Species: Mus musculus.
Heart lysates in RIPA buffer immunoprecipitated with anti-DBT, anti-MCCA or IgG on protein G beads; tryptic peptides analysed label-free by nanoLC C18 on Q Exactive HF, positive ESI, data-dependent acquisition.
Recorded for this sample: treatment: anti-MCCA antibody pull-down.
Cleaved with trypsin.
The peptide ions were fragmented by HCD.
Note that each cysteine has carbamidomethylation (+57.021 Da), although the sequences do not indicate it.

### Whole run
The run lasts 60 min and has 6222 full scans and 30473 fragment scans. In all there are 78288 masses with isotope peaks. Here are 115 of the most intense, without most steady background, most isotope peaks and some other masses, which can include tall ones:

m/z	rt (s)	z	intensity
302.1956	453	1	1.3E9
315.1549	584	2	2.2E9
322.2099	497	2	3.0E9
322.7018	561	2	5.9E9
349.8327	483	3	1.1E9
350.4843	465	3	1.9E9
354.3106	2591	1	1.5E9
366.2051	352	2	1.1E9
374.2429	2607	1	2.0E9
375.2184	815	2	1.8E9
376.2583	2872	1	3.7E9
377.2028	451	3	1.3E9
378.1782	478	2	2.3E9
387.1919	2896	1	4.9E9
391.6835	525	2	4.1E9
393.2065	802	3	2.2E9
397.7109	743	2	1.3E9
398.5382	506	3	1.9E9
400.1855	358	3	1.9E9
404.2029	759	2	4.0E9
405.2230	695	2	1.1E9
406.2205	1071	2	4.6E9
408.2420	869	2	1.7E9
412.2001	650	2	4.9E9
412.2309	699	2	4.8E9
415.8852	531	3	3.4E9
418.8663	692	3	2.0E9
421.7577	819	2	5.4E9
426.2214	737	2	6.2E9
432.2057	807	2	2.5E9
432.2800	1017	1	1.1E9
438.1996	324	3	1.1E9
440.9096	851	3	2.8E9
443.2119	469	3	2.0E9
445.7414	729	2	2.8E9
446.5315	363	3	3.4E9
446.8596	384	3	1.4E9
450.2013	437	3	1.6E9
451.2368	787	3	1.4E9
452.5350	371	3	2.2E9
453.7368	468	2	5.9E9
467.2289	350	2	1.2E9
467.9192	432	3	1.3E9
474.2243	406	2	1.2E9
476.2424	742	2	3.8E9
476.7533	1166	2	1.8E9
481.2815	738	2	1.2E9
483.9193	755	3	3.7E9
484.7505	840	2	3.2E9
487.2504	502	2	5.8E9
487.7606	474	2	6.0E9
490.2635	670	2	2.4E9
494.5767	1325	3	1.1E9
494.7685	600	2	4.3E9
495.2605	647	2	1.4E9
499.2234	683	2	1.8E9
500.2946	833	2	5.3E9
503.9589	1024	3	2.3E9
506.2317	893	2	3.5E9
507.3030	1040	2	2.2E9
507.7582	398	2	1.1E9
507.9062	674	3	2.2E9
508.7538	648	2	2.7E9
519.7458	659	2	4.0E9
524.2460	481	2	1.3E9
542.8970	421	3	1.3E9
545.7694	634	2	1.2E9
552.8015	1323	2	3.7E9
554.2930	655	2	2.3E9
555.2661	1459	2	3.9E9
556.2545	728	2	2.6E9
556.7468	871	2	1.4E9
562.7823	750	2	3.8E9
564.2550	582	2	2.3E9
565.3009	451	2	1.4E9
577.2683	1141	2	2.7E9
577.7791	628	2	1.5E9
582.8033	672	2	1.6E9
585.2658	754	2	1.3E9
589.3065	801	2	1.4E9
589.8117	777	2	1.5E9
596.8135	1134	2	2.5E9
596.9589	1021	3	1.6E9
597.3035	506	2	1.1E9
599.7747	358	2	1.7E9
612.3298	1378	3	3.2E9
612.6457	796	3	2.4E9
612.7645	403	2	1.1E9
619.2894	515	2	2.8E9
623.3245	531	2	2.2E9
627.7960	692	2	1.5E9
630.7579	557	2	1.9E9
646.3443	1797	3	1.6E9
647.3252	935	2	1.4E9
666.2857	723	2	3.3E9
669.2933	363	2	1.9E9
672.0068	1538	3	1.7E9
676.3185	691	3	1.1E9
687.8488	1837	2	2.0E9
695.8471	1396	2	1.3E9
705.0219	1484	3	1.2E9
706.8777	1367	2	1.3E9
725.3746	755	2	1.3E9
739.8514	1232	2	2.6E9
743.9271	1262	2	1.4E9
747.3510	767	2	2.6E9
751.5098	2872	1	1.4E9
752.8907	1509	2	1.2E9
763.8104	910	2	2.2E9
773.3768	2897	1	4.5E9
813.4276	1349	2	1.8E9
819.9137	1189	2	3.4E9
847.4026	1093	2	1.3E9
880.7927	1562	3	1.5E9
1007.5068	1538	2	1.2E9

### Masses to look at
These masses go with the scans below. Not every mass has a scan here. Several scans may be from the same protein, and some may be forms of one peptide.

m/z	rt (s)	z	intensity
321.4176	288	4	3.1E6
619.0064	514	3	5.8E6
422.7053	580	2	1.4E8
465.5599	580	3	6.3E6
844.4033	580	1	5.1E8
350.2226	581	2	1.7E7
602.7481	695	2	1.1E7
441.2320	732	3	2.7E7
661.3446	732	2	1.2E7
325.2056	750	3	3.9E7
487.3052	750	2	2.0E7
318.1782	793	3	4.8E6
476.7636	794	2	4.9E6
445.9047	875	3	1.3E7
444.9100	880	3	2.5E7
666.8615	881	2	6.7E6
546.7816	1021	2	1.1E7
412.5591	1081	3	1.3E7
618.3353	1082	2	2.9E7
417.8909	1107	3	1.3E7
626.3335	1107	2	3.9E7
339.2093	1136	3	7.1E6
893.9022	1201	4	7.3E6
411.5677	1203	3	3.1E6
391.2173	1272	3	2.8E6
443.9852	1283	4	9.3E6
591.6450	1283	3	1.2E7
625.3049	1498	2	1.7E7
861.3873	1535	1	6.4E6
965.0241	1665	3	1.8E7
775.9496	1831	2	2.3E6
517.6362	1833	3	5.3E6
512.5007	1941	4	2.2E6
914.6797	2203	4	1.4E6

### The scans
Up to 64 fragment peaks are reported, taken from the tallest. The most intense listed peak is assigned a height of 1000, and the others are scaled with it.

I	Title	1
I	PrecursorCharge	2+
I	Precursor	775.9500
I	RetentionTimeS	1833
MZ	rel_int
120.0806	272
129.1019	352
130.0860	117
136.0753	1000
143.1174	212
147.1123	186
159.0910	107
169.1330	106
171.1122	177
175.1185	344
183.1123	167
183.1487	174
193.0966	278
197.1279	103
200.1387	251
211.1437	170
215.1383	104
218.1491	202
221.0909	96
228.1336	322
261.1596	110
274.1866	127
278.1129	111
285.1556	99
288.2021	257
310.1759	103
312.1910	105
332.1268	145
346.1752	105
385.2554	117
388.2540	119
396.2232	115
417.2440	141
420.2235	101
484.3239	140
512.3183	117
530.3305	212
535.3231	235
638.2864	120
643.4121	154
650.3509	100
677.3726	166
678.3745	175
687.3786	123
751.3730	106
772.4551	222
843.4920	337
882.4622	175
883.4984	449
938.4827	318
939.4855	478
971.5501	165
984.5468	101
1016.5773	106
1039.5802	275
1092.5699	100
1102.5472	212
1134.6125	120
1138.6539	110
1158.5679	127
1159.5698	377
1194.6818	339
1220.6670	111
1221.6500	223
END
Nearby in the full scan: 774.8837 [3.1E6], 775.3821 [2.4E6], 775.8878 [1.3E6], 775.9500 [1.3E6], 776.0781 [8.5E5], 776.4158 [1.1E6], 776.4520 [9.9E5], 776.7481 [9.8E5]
Assigned peaks: immonium F = 120.0806, y1-H2O = 129.1019, y1-NH3 = 130.0860, immonium Y = 136.0753, y1 = 147.1123, y2-H2O = 200.1387, y2 = 218.1491, internal GNL = 285.1556, y4 = 388.2540, b4-NH3 = 396.2232, a5 = 484.3239, b5 = 512.3183, y5 = 535.3231, y6 = 650.3509, b9 = 1016.5773, y9 = 1039.5802, y10 = 1138.6539, b11 = 1220.6670
Match: KGNLVYIIDFGLAK
Estimated probability: 99%
Other possibilities: none in contention
Protein: Casein kinase I isoform epsilon (Csnk1e, Q9JMK2) (or a close relative)

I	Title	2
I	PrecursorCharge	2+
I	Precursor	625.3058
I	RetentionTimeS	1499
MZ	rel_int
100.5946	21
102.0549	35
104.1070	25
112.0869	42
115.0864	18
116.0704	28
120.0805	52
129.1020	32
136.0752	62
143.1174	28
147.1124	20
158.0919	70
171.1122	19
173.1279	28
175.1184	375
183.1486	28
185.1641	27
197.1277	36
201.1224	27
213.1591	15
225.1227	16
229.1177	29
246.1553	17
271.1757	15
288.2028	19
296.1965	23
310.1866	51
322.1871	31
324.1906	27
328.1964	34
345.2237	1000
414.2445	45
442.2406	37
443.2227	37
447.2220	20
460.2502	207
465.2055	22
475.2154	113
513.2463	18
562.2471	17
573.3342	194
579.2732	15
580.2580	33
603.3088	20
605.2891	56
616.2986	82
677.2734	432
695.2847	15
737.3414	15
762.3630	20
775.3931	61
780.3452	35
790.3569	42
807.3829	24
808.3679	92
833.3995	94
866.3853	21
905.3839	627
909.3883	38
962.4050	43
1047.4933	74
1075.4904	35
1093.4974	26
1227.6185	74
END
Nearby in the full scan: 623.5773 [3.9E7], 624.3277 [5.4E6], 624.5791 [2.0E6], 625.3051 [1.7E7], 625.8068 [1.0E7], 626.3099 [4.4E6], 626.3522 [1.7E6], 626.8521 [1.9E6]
Assigned peaks: -
Match: none found

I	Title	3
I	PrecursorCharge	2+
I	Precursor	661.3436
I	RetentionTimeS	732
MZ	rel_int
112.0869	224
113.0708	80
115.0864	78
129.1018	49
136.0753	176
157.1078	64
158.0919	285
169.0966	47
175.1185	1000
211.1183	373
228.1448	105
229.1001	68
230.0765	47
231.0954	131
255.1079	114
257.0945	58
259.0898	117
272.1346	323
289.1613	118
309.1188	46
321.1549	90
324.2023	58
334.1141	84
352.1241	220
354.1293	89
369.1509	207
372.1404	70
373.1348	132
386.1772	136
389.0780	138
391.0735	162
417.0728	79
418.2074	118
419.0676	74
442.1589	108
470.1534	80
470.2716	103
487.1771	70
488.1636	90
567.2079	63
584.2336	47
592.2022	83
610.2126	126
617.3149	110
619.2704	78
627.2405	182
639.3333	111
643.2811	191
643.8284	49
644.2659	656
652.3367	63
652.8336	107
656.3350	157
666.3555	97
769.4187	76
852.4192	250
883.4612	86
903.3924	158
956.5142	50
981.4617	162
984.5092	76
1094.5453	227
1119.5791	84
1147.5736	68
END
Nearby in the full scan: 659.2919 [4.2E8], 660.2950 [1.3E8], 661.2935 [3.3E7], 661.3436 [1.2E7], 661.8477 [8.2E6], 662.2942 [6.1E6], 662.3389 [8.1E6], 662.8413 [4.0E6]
Assigned peaks: immonium R-NH3 = 112.0869, immonium Y = 136.0753, y1-H2O = 157.1078, y1-NH3 = 158.0919, y1 = 175.1185, b2-NH3 = 211.1183, b2 = 228.1448, y2-NH3 = 321.1549, b3-NH3 = 324.2023, b4 = 470.2716, y10-NH3 2+ = 617.3149, precursor-H2O 2+ = 652.3367, precursor-NH3 2+ = 652.8336, b6 = 656.3350, y5 = 666.3555, b7 = 769.4187, y7 = 852.4192, b8 = 883.4612, a9 = 956.5142, y8 = 981.4617, b9 = 984.5092, y9 = 1094.5453, a10 = 1119.5791, b10 = 1147.5736
Match: ARLEGEINTYR
Estimated probability: 99%
Other possibilities: none in contention

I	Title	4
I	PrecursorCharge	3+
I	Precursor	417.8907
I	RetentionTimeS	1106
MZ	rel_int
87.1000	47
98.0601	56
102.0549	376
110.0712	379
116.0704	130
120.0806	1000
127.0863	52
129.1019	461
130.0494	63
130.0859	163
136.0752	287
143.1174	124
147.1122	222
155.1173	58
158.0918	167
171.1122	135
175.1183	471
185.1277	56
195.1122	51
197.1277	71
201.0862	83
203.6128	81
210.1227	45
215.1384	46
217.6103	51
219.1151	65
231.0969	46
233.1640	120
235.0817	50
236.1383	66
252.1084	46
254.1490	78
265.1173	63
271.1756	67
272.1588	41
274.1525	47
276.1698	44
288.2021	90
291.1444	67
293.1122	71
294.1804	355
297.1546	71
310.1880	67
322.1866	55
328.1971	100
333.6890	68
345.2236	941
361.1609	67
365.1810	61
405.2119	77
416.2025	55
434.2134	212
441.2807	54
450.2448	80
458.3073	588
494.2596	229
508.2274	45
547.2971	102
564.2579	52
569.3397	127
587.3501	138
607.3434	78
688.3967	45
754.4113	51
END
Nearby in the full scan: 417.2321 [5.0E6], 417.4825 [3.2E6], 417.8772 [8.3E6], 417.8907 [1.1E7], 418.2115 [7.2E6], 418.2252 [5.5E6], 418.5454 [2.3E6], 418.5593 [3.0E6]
Assigned peaks: immonium E = 102.0549, a1 = 116.0704, immonium Y = 136.0752, y1-NH3 = 158.0918, y1 = 175.1183, b2-H2O = 254.1490, y2-NH3 = 271.1756, b2 = 272.1588, y2 = 288.2021, y5 2+ = 294.1804, y3-NH3 = 328.1971, y3 = 345.2236, y4-NH3 = 441.2807, y4 = 458.3073, y5-H2O = 569.3397, y5 = 587.3501, y6 = 688.3967
Match: (ac)-TKYETELGLR
Estimated probability: 80%
Other possibilities: TK(ac)YETELGLR (10%)

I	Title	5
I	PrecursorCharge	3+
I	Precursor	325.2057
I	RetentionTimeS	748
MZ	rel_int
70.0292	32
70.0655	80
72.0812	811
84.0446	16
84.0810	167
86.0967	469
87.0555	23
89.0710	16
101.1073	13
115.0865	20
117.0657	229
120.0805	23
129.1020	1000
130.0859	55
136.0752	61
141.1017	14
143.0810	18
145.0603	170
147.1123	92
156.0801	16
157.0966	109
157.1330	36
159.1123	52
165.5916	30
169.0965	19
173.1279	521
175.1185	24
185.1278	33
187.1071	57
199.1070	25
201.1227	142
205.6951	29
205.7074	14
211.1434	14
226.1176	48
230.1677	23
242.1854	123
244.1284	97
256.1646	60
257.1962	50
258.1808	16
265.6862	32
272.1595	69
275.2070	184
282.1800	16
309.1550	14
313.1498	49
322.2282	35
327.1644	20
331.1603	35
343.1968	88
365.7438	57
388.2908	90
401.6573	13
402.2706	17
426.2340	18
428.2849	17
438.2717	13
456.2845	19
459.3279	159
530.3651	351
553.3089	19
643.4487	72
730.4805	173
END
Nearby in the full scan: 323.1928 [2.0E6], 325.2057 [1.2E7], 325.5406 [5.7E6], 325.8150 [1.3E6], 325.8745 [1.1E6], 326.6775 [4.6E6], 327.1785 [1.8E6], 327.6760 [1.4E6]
Assigned peaks: immonium V = 72.0812, immonium K-NH3 = 84.0810, immonium L/I = 86.0967, immonium K = 101.1073, internal AA-CO = 115.0865, a2 = 117.0657, y1-H2O = 129.1020, y1-NH3 = 130.0859, internal AA = 143.0810, b2 = 145.0603, y1 = 147.1123, internal GV = 157.0966, internal LA-CO = 157.1330, internal VS-CO = 159.1123, internal VS-H2O = 169.0965, internal SL-CO = 173.1279, internal LA = 185.1278, internal VS = 187.1071, internal SL = 201.1227, b3-H2O = 226.1176, y4 2+ = 230.1677, internal LK = 242.1854, b3 = 244.1284, internal LAA = 256.1646, y2-H2O = 257.1962, y2-NH3 = 258.1808, y5 2+ = 265.6862, internal SLA = 272.1595, y2 = 275.2070, b4-H2O = 313.1498, y6 2+ = 322.2282, b4 = 331.1603, internal SLAA = 343.1968, y7 2+ = 365.7438, y3 = 388.2908, b5-H2O = 426.2340, y4 = 459.3279, y5 = 530.3651, y6 = 643.4487, y7 = 730.4805
Match: SGVSLAALKK
Estimated probability: 99%
Other possibilities: none in contention
Protein: Histone H1.2 (H1-2, P15864) (or a close relative)

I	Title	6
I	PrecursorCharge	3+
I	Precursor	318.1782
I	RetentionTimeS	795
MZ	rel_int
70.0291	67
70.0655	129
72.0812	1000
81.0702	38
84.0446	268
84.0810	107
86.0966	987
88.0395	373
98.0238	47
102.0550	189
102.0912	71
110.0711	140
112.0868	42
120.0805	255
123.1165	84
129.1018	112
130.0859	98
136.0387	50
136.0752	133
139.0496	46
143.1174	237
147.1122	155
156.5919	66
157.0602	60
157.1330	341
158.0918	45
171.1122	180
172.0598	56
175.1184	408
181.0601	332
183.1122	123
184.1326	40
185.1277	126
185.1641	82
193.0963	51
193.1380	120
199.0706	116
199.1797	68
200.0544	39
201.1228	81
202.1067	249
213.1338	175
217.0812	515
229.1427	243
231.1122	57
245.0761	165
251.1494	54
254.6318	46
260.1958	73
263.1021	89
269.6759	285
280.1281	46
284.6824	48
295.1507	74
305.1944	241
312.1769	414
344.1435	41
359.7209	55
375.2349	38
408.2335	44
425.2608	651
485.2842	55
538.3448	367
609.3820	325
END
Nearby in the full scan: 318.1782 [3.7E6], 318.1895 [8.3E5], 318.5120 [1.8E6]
Assigned peaks: immonium V = 72.0812, immonium E-H2O = 84.0446, immonium L/I = 86.0966, a1 = 88.0395, immonium E = 102.0550, immonium H = 110.0711, immonium R-NH3 = 112.0868, internal VA-CO = 143.1174, y2 2+ = 156.5919, internal AL-CO = 157.1330, y1-NH3 = 158.0918, internal VA = 171.1122, y1 = 175.1184, internal AL = 185.1277, y3 2+ = 213.1338, a2 = 217.0812, b2 = 245.0761, internal LH = 251.1494, y4 2+ = 269.6759, y2-NH3 = 295.1507, y5 2+ = 305.1944, y2 = 312.1769, b3 = 344.1435, y3-NH3 = 408.2335, y3 = 425.2608, y4 = 538.3448, y5 = 609.3820
Match: DEVALLHR
Estimated probability: 99%
Other possibilities: none in contention
Protein: Calcium homeostasis modulator protein 4 (Calhm4, Q8CE93)

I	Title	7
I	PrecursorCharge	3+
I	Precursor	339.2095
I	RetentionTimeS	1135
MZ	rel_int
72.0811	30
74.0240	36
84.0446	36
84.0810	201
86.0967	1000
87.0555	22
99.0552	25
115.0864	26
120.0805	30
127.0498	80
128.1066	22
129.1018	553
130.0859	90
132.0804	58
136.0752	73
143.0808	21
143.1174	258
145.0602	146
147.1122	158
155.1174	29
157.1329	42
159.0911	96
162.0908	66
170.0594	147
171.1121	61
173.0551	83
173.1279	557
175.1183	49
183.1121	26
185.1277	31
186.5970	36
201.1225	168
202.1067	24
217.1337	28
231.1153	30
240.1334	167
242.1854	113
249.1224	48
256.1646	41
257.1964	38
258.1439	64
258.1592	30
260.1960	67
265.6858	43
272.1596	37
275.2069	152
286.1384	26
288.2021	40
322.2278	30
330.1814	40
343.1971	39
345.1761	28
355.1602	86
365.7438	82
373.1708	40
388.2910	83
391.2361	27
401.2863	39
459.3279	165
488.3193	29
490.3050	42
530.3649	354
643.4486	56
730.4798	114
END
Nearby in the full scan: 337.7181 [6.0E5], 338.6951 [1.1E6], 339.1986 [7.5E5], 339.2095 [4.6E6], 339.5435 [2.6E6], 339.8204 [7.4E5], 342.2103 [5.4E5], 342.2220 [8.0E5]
Assigned peaks: -
Match: unknown

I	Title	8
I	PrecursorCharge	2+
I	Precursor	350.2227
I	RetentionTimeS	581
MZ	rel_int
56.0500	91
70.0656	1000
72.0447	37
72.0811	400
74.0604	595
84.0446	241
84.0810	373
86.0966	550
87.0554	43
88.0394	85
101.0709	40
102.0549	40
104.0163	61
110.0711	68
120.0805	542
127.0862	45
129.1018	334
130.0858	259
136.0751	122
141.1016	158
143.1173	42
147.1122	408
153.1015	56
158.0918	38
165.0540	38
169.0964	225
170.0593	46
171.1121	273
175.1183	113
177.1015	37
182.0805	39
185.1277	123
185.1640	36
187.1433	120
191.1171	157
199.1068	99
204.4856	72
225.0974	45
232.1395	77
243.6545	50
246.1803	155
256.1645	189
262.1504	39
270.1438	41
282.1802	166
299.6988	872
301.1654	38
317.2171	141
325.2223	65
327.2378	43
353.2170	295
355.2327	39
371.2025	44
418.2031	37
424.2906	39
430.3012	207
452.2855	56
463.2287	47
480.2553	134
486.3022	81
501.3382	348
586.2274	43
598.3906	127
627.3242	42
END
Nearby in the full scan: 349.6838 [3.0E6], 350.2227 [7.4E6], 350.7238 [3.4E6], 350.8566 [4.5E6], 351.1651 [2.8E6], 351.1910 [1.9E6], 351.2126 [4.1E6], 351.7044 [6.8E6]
Assigned peaks: immonium P = 70.0656, immonium V = 72.0811, a1 = 74.0604, immonium K-NH3 = 84.0810, immonium L/I = 86.0966, y1-H2O = 129.1018, y1-NH3 = 130.0858, internal PA-CO = 141.1016, y1 = 147.1122, internal PA = 169.0964, a2 = 171.1121, internal AL = 185.1277, b2 = 199.1068, y2 = 246.1803, internal ALA = 256.1645, b3 = 270.1438, internal PAL = 282.1802, y6 2+ = 299.6988, y3 = 317.2171, internal PALA = 353.2170, internal ALAV = 355.2327, y4 = 430.3012, internal PALAV = 452.2855, y5 = 501.3382, y6 = 598.3906
Match: TPALAVK
Estimated probability: 99%
Other possibilities: none in contention
Protein: Ferroportin (Slc40a1, Q9JHI9)

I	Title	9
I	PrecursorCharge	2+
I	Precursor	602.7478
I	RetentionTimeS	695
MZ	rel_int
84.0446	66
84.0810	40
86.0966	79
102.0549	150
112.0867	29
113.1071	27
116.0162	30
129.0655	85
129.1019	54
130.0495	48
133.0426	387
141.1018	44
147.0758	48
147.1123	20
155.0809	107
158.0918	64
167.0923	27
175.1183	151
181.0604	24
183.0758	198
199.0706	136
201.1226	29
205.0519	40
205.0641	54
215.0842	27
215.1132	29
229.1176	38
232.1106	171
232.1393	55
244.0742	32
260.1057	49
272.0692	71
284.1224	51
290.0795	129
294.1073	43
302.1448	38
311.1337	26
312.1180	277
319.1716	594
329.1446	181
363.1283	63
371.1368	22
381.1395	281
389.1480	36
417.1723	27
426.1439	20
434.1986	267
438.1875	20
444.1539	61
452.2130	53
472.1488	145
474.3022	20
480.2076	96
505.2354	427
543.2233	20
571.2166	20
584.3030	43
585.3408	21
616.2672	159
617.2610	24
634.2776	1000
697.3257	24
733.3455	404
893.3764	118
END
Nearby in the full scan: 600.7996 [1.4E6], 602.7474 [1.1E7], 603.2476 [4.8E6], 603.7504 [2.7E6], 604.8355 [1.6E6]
Assigned peaks: immonium E-H2O = 84.0446, a1 = 102.0549, immonium R-NH3 = 112.0867, immonium C(cam) = 133.0426, y1-NH3 = 158.0918, y1 = 175.1183, b2-H2O = 183.0758, internal VE-CO = 201.1226, y2-NH3 = 215.1132, internal VE = 229.1176, internal CV-CO = 232.1106, y2 = 232.1393, internal E(-h2o)C-CO = 244.0742, internal CV = 260.1057, internal E(-h2o)C = 272.0692, a3 = 284.1224, b3-H2O = 294.1073, y3-NH3 = 302.1448, b3 = 312.1180, y3 = 319.1716, internal E(-h2o)CV = 371.1368, internal CVE = 389.1480, y4-NH3 = 417.1723, y4 = 434.1986, y8-H2O 2+ = 438.1875, a4 = 444.1539, b4 = 472.1488, y5 = 505.2354, a5 = 543.2233, b5 = 571.2166, y6-H2O = 616.2672, y6 = 634.2776, y7 = 733.3455, y8 = 893.3764
Match: EAE(-h2o)CVEADSGR
Estimated probability: 50%
Other possibilities: E(-h2o)AECVEADSGR (35%)

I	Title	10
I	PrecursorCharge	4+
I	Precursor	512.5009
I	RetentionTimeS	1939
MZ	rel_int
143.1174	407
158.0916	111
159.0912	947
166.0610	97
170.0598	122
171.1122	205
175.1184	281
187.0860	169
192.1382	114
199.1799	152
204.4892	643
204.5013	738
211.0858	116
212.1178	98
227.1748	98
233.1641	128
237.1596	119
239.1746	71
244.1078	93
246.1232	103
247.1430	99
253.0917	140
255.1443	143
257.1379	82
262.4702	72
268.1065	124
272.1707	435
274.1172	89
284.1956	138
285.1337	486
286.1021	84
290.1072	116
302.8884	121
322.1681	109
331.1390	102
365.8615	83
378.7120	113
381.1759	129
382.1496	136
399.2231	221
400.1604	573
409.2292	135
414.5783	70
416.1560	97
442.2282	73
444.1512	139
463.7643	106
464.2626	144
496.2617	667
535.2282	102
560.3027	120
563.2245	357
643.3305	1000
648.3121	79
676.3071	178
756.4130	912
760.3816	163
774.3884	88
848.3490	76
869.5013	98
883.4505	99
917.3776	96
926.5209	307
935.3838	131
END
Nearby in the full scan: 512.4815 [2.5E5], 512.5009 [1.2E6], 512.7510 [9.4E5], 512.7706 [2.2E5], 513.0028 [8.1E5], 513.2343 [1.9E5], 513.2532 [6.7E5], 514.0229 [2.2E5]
Assigned peaks: -
Match: none found

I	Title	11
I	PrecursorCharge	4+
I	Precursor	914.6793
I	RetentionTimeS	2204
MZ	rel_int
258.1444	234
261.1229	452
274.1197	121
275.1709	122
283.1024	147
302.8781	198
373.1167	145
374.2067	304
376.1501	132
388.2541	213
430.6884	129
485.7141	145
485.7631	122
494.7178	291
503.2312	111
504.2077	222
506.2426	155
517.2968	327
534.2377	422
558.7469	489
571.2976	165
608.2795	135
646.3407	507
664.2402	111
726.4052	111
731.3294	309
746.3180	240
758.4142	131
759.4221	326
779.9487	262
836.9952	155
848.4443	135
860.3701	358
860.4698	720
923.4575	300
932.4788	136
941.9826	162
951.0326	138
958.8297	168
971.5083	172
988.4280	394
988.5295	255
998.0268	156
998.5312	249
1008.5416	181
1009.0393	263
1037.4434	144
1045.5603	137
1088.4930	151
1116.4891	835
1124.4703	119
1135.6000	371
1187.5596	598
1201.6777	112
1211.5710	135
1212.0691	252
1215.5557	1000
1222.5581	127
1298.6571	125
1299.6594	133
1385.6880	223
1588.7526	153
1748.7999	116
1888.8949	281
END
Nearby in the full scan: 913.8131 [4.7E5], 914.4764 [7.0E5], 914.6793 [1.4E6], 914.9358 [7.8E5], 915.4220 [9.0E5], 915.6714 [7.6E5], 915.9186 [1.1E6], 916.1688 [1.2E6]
Assigned peaks: -
Match: no confident match

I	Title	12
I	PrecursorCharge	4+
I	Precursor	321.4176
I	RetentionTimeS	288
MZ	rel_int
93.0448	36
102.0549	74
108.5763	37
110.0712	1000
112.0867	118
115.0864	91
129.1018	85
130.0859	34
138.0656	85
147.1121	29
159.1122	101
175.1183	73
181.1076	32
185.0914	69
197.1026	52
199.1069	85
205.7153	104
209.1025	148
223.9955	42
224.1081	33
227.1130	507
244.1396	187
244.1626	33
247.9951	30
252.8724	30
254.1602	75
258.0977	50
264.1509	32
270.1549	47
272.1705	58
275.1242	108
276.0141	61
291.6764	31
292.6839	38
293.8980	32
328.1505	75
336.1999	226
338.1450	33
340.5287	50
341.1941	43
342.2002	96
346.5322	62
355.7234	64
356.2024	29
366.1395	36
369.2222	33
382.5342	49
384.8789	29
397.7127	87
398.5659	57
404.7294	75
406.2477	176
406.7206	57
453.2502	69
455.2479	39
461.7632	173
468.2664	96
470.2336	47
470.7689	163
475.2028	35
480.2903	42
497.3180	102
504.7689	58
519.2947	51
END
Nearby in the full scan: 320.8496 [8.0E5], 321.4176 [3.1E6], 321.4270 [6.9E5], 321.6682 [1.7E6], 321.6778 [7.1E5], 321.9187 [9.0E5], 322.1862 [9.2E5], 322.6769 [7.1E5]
Assigned peaks: immonium E = 102.0549, immonium H = 110.0712, immonium R-NH3 = 112.0867, b2 2+ = 138.0656, y1 = 175.1183, y2-H2O = 254.1602, y7 3+ = 270.1549, y2 = 272.1705, b2 = 275.1242, y5 2+ = 292.6839, b3-H2O = 328.1505, y6 2+ = 336.1999, internal HAE = 338.1450, y10 3+ = 382.5342, y7 2+ = 404.7294, y4-NH3 = 468.2664, b4 = 475.2028, y9 2+ = 504.7689
Match: HHAEHSVGRPR
Estimated probability: 99%
Other possibilities: none in contention
Protein: Fibronectin (Fn1, P11276)

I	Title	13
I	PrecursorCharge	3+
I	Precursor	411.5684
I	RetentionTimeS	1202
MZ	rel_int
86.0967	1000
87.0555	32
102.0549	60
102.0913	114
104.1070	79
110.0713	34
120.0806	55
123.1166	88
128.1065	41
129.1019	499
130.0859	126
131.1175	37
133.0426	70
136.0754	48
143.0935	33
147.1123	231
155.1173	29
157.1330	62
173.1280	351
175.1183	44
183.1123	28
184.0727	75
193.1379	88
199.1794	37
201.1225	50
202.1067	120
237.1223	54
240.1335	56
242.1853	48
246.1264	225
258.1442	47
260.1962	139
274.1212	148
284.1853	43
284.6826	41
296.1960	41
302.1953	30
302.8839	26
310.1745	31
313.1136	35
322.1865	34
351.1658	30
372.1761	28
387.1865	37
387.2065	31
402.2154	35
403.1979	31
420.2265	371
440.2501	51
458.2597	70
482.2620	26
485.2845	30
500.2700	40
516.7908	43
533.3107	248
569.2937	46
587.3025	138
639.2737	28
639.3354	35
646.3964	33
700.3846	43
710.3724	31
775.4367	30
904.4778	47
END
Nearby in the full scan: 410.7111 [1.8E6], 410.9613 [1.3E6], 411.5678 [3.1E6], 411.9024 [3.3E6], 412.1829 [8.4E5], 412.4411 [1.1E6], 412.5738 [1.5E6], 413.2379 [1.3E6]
Assigned peaks: immonium L/I = 86.0967, immonium E = 102.0549, y1-H2O = 129.1019, y1-NH3 = 130.0859, immonium C(cam) = 133.0426, y1 = 147.1123, a2 = 173.1280, b2-H2O = 183.1123, b2 = 201.1225, y3-NH3 2+ = 202.1067, internal KE-H2O = 240.1335, y2-H2O = 242.1853, internal IC-CO = 246.1264, internal KE = 258.1442, y2 = 260.1962, internal IC = 274.1212, internal EEL = 372.1761, internal KEE = 387.1865, internal LIC = 387.2065, y3-H2O = 402.2154, y3-NH3 = 403.1979, y3 = 420.2265, b4-H2O = 440.2501, b4 = 458.2597, internal LKEE = 500.2700, y8 2+ = 516.7908, y4 = 533.3107, b5-H2O = 569.2937, b5 = 587.3025, y5 = 646.3964, b6 = 700.3846, y6 = 775.4367, y7 = 904.4778
Match: SLKEELICLK
Estimated probability: 50%
Other possibilities: SLKEELLCLK (50%)

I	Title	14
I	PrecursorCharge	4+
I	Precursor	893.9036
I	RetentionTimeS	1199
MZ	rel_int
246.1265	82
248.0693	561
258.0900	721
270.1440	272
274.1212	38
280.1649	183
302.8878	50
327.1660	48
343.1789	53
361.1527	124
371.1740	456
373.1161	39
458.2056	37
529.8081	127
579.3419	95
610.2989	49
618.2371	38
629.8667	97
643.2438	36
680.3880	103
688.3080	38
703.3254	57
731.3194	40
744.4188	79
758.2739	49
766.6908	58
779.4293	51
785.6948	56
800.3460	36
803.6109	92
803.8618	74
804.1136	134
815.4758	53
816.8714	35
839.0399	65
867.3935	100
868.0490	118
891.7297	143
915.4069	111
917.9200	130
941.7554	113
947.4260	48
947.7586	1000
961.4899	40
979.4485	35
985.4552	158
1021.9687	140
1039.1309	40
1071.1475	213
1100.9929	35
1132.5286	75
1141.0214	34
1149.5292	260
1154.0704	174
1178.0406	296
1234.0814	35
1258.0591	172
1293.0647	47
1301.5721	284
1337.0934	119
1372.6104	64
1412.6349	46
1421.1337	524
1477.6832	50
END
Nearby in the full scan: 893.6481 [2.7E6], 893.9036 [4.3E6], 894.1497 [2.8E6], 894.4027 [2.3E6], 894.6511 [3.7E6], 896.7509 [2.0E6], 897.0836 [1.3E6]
Assigned peaks: internal CL-CO = 246.1265, b2 = 248.0693, internal PC = 258.0900, internal CL = 274.1212, internal PAAS = 327.1660, b3 = 361.1527, internal CLP = 371.1740, b4 = 458.2056, internal PCLPAA = 610.2989, b5 = 618.2371, a6 = 703.3254, b6 = 731.3194, y21 3+ = 766.6908, y22 3+ = 785.6948, y30 4+ = 803.6109, y30 4+ isotope = 803.8618, y30 4+ 2nd isotope = 804.1136, y14 2+ = 816.8714, y23 3+ = 839.0399, y15 2+ = 867.3935, y24 3+ = 868.0490, y25 3+ = 891.7297, y26 3+ = 915.4069, y16 2+ = 917.9200, y27 3+ = 947.7586, y28 3+ = 985.4552, y18 2+ = 1021.9687, y30 3+ = 1071.1475, y20 2+ = 1100.9929, y10 = 1132.5286, y21-NH3 2+ = 1141.0214, y21 2+ = 1149.5292, y22 2+ = 1178.0406, y23 2+ = 1258.0591, y24-NH3 2+ = 1293.0647, y24 2+ = 1301.5721, y25 2+ = 1337.0934, y26 2+ = 1372.6104, y27 2+ = 1421.1337, y28 2+ = 1477.6832
Match: SCLPCLPAASCGPGTAHTTCSPRPICVSCPGSR selected as M+1
Estimated probability: 99%
Other possibilities: none in contention

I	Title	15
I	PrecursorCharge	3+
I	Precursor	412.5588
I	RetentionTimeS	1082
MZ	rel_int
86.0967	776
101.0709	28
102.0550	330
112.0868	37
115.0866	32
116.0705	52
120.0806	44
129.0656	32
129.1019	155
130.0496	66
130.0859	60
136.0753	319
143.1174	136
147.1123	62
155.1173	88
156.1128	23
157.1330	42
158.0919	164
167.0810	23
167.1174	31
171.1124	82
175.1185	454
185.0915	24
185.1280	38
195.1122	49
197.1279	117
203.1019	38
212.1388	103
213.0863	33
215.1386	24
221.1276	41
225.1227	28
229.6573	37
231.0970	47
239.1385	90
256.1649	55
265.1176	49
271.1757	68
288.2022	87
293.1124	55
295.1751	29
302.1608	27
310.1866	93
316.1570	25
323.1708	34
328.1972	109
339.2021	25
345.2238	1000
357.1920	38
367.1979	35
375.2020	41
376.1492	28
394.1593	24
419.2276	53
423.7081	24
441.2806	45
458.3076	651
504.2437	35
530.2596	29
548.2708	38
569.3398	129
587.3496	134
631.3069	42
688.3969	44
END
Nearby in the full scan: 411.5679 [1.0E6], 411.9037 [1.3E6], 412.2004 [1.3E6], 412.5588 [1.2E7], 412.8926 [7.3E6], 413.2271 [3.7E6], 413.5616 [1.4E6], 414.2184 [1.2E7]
Assigned peaks: immonium L/I = 86.0967, immonium E = 102.0550, immonium R-NH3 = 112.0868, immonium Y = 136.0753, internal LG-CO = 143.1174, y1-NH3 = 158.0919, internal LG = 171.1124, y1 = 175.1185, internal ET-CO = 203.1019, internal ET-H2O = 213.0863, y4 2+ = 229.6573, internal ET = 231.0970, b2-NH3 = 239.1385, b2 = 256.1649, internal YE-CO = 265.1176, y2-NH3 = 271.1757, y2 = 288.2022, internal YE = 293.1124, b5-H2O 2+ = 316.1570, y3-NH3 = 328.1972, y3 = 345.2238, internal YET-H2O = 376.1492, internal YET = 394.1593, b3 = 419.2276, y4-NH3 = 441.2806, y4 = 458.3076, b4-H2O = 530.2596, b4 = 548.2708, y5-H2O = 569.3398, y5 = 587.3496, b5-H2O = 631.3069, y6 = 688.3969
Match: (+26)-TKYETELGLR
Estimated probability: 85%
Other possibilities: none of these (15%)

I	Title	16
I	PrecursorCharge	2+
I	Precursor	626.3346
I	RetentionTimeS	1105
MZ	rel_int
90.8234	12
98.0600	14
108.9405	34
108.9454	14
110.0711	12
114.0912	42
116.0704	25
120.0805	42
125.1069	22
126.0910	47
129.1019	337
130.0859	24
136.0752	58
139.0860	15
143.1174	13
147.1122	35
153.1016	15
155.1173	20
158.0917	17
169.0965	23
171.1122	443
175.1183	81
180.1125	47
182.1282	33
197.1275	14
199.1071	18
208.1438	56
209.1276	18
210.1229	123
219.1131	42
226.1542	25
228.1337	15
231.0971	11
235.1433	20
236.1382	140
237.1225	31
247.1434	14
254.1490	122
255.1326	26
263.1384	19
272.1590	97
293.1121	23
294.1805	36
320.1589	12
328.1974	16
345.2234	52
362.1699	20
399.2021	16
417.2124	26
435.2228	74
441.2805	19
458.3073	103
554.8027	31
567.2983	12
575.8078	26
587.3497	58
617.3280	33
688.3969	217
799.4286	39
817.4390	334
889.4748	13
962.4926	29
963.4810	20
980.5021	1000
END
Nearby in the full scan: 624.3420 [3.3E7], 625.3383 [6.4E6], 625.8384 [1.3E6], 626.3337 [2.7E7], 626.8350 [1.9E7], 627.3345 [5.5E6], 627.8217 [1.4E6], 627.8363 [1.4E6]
Against scan 15, the neutral mass is about 16.00 Da heavier. The peaks in common include that scan's y1, y3, y4, y5 and y6. Moved by the same mass: scan 15's b2 to 272.1590, b3 to 435.2228.
Assigned peaks: a1 = 116.0704, immonium Y = 136.0752, internal LG-CO = 143.1174, y1-NH3 = 158.0917, internal LG = 171.1122, y1 = 175.1183, internal ET = 231.0971, b2-H2O = 254.1490, b2-NH3 = 255.1326, b2 = 272.1590, internal YE = 293.1121, y5 2+ = 294.1805, y3-NH3 = 328.1974, y3 = 345.2234, b3-H2O = 417.2124, b3 = 435.2228, y4-NH3 = 441.2805, y4 = 458.3073, y9 2+ = 554.8027, y5 = 587.3497, precursor-H2O 2+ = 617.3280, y6 = 688.3969, y7-H2O = 799.4286, y7 = 817.4390, y8-H2O = 962.4926, y8-NH3 = 963.4810, y8 = 980.5021
Match: (ac)-TKYETELGLR
Estimated probability: 80%
Other possibilities: TK(ac)YETELGLR (10%)

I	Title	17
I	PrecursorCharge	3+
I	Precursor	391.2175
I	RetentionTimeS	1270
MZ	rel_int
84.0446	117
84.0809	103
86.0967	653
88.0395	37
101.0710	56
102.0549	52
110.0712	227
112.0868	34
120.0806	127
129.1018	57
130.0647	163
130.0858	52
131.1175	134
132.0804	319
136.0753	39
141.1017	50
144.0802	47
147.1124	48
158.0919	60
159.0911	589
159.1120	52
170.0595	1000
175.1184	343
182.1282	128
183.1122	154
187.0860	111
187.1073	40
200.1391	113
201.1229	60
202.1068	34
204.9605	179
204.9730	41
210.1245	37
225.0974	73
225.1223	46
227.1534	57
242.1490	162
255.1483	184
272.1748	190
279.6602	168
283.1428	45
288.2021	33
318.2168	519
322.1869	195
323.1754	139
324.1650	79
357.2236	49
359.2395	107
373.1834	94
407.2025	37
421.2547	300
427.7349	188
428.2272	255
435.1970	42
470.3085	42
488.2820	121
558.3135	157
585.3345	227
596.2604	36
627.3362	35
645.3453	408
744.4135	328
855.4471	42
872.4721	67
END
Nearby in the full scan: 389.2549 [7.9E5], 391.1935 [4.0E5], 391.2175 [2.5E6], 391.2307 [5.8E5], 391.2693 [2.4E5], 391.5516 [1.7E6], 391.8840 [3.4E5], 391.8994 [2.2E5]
Assigned peaks: immonium Q-NH3 = 84.0446, immonium L/I = 86.0967, immonium Q = 101.0710, immonium H = 110.0712, immonium R-NH3 = 112.0868, immonium F = 120.0806, y1-NH3 = 158.0919, immonium W = 159.0911, internal VS-CO = 159.1120, y1 = 175.1184, internal VS = 187.1073, internal SH = 225.0974, internal IQ = 242.1490, a2 = 272.1748, y4 2+ = 279.6602, y2 = 322.1869, y5 2+ = 323.1754, internal VSH = 324.1650, y3 = 421.2547, y7-H2O 2+ = 427.7349, b3 = 428.2272, y4 = 558.3135, y5-H2O = 627.3362, y5 = 645.3453, y6 = 744.4135, y7-NH3 = 855.4471, y7 = 872.4721
Match: WIQVSHVFR
Estimated probability: 99%
Other possibilities: none in contention
Protein: F-box only protein 50 (Nccrp1, G3X9C2)

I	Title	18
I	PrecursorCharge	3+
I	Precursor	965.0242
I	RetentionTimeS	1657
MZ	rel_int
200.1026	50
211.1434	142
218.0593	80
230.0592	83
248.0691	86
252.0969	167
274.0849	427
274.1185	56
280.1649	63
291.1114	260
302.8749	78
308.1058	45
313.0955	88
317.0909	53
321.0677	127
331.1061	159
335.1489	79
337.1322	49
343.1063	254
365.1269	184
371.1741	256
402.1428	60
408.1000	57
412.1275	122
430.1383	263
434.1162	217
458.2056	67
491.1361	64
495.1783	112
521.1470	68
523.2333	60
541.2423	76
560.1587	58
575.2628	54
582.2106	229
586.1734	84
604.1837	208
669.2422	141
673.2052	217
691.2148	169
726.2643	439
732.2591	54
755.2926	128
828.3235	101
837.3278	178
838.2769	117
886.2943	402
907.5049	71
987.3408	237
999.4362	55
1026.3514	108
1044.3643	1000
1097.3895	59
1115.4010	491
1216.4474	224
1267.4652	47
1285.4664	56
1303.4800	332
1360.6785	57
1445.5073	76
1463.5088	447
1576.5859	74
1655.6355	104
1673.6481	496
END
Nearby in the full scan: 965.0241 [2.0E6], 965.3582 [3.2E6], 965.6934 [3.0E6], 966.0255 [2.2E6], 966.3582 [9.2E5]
Assigned peaks: internal PI = 211.1434, internal CG = 218.0593, internal CS-H2O = 230.0592, internal CS = 248.0691, b2 = 274.0849, internal FC = 308.1058, internal CC = 321.0677, y2 = 335.1489, internal FCG = 365.1269, internal PIC = 371.1741, internal CCS = 408.1000, b3 = 434.1162, internal PICS = 458.2056, y3 = 495.1783, b4 = 521.1470, y4 = 582.2106, b5-H2O = 604.1837, y5 = 669.2422, b6-H2O = 691.2148, y6 = 726.2643, y13 2+ = 732.2591, y15-H2O 2+ = 828.3235, y15 2+ = 837.3278, b7-H2O = 838.2769, y7 = 886.2943, y8 = 987.3408, y9-H2O = 1026.3514, y9 = 1044.3643, y10-H2O = 1097.3895, y10 = 1115.4010, y11 = 1216.4474, y12-H2O = 1285.4664, y12 = 1303.4800, y13-H2O = 1445.5073, y13 = 1463.5088, y14 = 1576.5859, y15-H2O = 1655.6355, y15 = 1673.6481
Match: (ac)-ACCSTSFCGFPICSTAGTCGSSCCR
Estimated probability: 99%
Other possibilities: none in contention

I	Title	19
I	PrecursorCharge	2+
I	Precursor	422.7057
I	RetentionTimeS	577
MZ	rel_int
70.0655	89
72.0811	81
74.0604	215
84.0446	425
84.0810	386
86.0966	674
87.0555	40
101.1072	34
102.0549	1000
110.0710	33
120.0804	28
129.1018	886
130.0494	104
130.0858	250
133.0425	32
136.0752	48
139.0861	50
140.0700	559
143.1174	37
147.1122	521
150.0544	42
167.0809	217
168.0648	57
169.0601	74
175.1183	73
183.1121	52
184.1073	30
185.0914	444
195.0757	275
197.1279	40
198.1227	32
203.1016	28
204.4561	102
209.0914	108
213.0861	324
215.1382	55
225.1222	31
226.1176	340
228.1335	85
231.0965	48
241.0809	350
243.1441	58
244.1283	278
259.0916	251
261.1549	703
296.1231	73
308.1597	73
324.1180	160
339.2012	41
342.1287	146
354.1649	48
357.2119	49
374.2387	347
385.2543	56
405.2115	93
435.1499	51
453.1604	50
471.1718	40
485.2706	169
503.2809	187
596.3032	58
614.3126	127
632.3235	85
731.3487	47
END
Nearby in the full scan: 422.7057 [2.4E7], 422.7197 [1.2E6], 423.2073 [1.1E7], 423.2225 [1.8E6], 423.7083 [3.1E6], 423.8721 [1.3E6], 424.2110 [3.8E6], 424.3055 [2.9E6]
Assigned peaks: immonium T = 74.0604, a1 = 84.0446, immonium K-NH3 = 84.0810, immonium L/I = 86.0966, immonium N = 87.0555, immonium K = 101.1072, immonium E = 102.0549, y1-H2O = 129.1018, y1-NH3 = 130.0858, y1 = 147.1122, a2 = 185.0914, b2-H2O = 195.0757, internal TE-CO = 203.1016, b2 = 213.0861, internal LN = 228.1335, internal TE = 231.0965, internal EE-H2O = 241.0809, y2-H2O = 243.1441, y2-NH3 = 244.1283, internal EE = 259.0916, y2 = 261.1549, b3-H2O = 324.1180, b3 = 342.1287, y3-NH3 = 357.2119, y3 = 374.2387, b4-H2O = 453.1604, b4 = 471.1718, y4-H2O = 485.2706, y4 = 503.2809, y5-H2O = 614.3126, y5 = 632.3235
Match: (pyro)-QTEELNK
Estimated probability: 99%
Other possibilities: none in contention

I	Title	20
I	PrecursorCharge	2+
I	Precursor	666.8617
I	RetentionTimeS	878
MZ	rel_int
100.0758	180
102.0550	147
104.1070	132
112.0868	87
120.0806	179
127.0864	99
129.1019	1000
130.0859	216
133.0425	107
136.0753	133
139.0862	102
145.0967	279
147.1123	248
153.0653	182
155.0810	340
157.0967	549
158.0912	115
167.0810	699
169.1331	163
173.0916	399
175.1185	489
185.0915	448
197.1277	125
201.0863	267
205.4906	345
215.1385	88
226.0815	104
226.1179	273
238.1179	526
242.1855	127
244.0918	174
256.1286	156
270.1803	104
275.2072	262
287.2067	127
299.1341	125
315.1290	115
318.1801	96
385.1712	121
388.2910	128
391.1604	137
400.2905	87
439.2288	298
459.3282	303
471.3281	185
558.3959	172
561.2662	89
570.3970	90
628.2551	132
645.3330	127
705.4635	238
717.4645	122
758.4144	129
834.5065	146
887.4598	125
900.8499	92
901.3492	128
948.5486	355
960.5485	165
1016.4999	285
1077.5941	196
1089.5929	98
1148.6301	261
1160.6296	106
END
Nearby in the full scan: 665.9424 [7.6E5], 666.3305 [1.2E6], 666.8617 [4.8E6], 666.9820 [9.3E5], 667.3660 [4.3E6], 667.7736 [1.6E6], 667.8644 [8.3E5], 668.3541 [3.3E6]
Assigned peaks: immonium E = 102.0550, immonium F = 120.0806, y1-H2O = 129.1019, y1-NH3 = 130.0859, a2 = 145.0967, y1 = 147.1123, b2-H2O = 155.0810, b2 = 173.0916, b3-H2O = 226.1179, y2 = 275.2072, internal AEN = 315.1290, y3 = 388.2910, internal NEF = 391.1604, y4 = 471.3281, y5 = 570.3970, y6 = 717.4645, y8 = 960.5485, y9 = 1089.5929, y10 = 1160.6296
Match: TAAENEFVT(-h2o)LKK
Estimated probability: 90%
Other possibilities: none in contention
Protein: Keratin, type II cytoskeletal 6A (KRT6A, P02538, Homo sapiens) (or a close relative), a common contaminant

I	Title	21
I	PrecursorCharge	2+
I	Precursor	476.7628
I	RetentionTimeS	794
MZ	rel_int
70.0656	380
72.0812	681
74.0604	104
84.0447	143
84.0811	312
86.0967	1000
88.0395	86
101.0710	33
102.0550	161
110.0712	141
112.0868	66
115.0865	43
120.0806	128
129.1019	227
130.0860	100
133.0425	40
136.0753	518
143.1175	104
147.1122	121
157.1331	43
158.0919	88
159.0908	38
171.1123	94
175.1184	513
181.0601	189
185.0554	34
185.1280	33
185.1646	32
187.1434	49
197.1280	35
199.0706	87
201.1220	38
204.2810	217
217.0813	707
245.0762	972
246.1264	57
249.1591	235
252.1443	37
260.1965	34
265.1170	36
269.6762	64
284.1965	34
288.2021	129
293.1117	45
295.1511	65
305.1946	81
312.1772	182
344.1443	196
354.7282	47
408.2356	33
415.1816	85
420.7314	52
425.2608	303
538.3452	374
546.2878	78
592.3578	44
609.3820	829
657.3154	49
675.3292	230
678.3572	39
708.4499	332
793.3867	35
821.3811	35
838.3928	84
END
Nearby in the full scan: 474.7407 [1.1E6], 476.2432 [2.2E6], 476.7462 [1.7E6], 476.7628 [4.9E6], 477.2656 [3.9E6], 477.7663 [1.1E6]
Same neutral mass as scan 6, at another charge and at about the same time. The peaks in common include that scan's b3, y1, y2, y3, y4, y4 2+, y5 and y5 2+.
Assigned peaks: immonium V = 72.0812, immonium E-H2O = 84.0447, immonium L/I = 86.0967, a1 = 88.0395, immonium E = 102.0550, immonium H = 110.0712, immonium R-NH3 = 112.0868, internal VA-CO = 143.1175, internal AL-CO = 157.1331, y1-NH3 = 158.0919, internal VA = 171.1123, y1 = 175.1184, internal AL = 185.1280, a2 = 217.0813, b2 = 245.0762, y4 2+ = 269.6762, internal VAL = 284.1965, y2-NH3 = 295.1511, y5 2+ = 305.1946, y2 = 312.1772, b3 = 344.1443, y6 2+ = 354.7282, y3-NH3 = 408.2356, b4 = 415.1816, y3 = 425.2608, y4 = 538.3452, y5-NH3 = 592.3578, y5 = 609.3820, y6 = 708.4499
Match: DEVALLHR
Estimated probability: 99%
Other possibilities: none in contention
Protein: Calcium homeostasis modulator protein 4 (Calhm4, Q8CE93)

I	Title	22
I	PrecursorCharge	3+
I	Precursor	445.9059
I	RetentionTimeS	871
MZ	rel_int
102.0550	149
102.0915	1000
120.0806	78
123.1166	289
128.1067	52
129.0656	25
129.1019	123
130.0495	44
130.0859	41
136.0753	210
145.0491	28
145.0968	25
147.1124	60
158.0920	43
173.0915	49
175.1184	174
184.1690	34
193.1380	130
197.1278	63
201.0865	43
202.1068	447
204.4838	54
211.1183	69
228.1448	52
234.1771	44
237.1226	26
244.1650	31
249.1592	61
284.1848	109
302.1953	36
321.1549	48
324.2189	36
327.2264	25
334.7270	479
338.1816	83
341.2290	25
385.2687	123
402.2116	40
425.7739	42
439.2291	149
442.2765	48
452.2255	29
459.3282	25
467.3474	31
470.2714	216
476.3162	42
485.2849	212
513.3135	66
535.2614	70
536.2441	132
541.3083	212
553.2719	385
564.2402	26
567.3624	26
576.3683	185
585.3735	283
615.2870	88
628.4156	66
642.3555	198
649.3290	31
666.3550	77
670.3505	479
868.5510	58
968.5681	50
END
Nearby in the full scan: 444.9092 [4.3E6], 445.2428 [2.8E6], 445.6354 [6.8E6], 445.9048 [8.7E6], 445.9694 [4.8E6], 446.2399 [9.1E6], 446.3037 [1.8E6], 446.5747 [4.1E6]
Assigned peaks: immonium E = 102.0550, immonium Y = 136.0753, y1-NH3 = 158.0920, y1 = 175.1184, b2-NH3 = 211.1183, b2 = 228.1448, y2-NH3 = 321.1549, y2 = 338.1816, b3 = 341.2290, y3 = 439.2291, a4 = 442.2765, b4 = 470.2714, y4-H2O = 535.2614, y4-NH3 = 536.2441, y4 = 553.2719, a6 = 642.3555, y5-NH3 = 649.3290, y5 = 666.3550, b6 = 670.3505
Match: ARLEGE(me)INTYR
Estimated probability: 40%
Other possibilities: ARLE(me)GEINTYR (30%); none of these (30%)

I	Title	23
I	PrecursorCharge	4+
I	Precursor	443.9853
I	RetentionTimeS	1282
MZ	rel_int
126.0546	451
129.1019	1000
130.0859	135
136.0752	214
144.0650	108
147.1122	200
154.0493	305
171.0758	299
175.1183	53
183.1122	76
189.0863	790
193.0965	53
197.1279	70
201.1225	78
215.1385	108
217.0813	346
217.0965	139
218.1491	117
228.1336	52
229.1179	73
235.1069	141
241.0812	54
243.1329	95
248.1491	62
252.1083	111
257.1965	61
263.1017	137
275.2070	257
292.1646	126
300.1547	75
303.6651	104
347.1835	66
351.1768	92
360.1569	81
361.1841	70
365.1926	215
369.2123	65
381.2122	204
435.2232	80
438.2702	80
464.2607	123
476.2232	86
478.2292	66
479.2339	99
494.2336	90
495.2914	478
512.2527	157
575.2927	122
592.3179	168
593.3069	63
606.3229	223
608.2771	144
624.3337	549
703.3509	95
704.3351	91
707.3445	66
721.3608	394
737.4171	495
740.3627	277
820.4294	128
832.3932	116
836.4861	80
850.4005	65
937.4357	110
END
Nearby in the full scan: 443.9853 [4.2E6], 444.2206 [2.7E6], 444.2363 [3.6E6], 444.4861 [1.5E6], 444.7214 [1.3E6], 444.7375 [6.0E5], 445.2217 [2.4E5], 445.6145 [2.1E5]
Assigned peaks: y1-H2O = 129.1019, y1-NH3 = 130.0859, immonium Y = 136.0752, y1 = 147.1122, a2 = 189.0863, b2 = 217.0813, y4 2+ = 248.1491, y2-H2O = 257.1965, y2 = 275.2070, internal LEG = 300.1547, y5-H2O 2+ = 303.6651, internal NHV = 351.1768, internal LNH = 365.1926, y6 2+ = 369.2123, y3 = 438.2702, internal LNHV = 464.2607, internal EGYK = 478.2292, internal NHVQ = 479.2339, internal ELNH = 494.2336, y4 = 495.2914, b10 2+ = 575.2927, y5-H2O = 606.3229, y5 = 624.3337, y6 = 737.4171, y7 = 836.4861, b8 = 937.4357
Match: SELNHVQEVLEGYKK
Estimated probability: 99%
Other possibilities: none in contention

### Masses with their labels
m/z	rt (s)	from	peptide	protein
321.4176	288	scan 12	HHAEHSVGRPR	Fn1
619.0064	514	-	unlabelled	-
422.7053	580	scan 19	(pyro)-QTEELNK	-
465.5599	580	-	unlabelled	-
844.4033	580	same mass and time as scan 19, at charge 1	(pyro)-QTEELNK	-
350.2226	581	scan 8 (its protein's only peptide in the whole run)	TPALAVK	Slc40a1 (rests on one peptide)
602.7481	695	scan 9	EAE(-h2o)CVEADSGR (site uncertain)	-
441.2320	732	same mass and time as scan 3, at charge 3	ARLEGEINTYR	-
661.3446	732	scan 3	ARLEGEINTYR	-
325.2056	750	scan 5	SGVSLAALKK	H1-2 (or a close relative)
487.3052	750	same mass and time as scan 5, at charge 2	SGVSLAALKK	H1-2 (or a close relative)
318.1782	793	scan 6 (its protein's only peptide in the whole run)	DEVALLHR	Calhm4 (rests on one peptide)
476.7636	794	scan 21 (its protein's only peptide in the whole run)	DEVALLHR	Calhm4 (rests on one peptide)
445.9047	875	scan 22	ARLEGE(me)INTYR (only a guess)	-
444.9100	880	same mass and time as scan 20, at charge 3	TAAENEFVT(-h2o)LKK	KRT6A of Homo sapiens (or a close relative), a contaminant
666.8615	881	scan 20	TAAENEFVT(-h2o)LKK	KRT6A of Homo sapiens (or a close relative), a contaminant
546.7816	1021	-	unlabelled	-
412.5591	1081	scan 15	(+26)-TKYETELGLR	-
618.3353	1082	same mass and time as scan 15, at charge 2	(+26)-TKYETELGLR	-
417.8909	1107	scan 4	(ac)-TKYETELGLR (site uncertain)	-
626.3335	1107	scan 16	(ac)-TKYETELGLR (site uncertain)	-
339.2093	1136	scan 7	unlabelled	-
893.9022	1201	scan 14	SCLPCLPAASCGPGTAHTTCSPRPICVSCPGSR selected as M+1	-
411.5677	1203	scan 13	SLKEELICLK (I or L uncertain)	-
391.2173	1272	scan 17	WIQVSHVFR	Nccrp1
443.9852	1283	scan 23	SELNHVQEVLEGYKK	-
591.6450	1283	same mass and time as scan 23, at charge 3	SELNHVQEVLEGYKK	-
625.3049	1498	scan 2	unlabelled	-
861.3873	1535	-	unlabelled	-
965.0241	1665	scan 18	(ac)-ACCSTSFCGFPICSTAGTCGSSCCR	-
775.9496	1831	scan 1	KGNLVYIIDFGLAK	Csnk1e (or a close relative)
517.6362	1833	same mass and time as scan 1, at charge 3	KGNLVYIIDFGLAK	Csnk1e (or a close relative)
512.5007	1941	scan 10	unlabelled	-
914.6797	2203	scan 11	unlabelled	-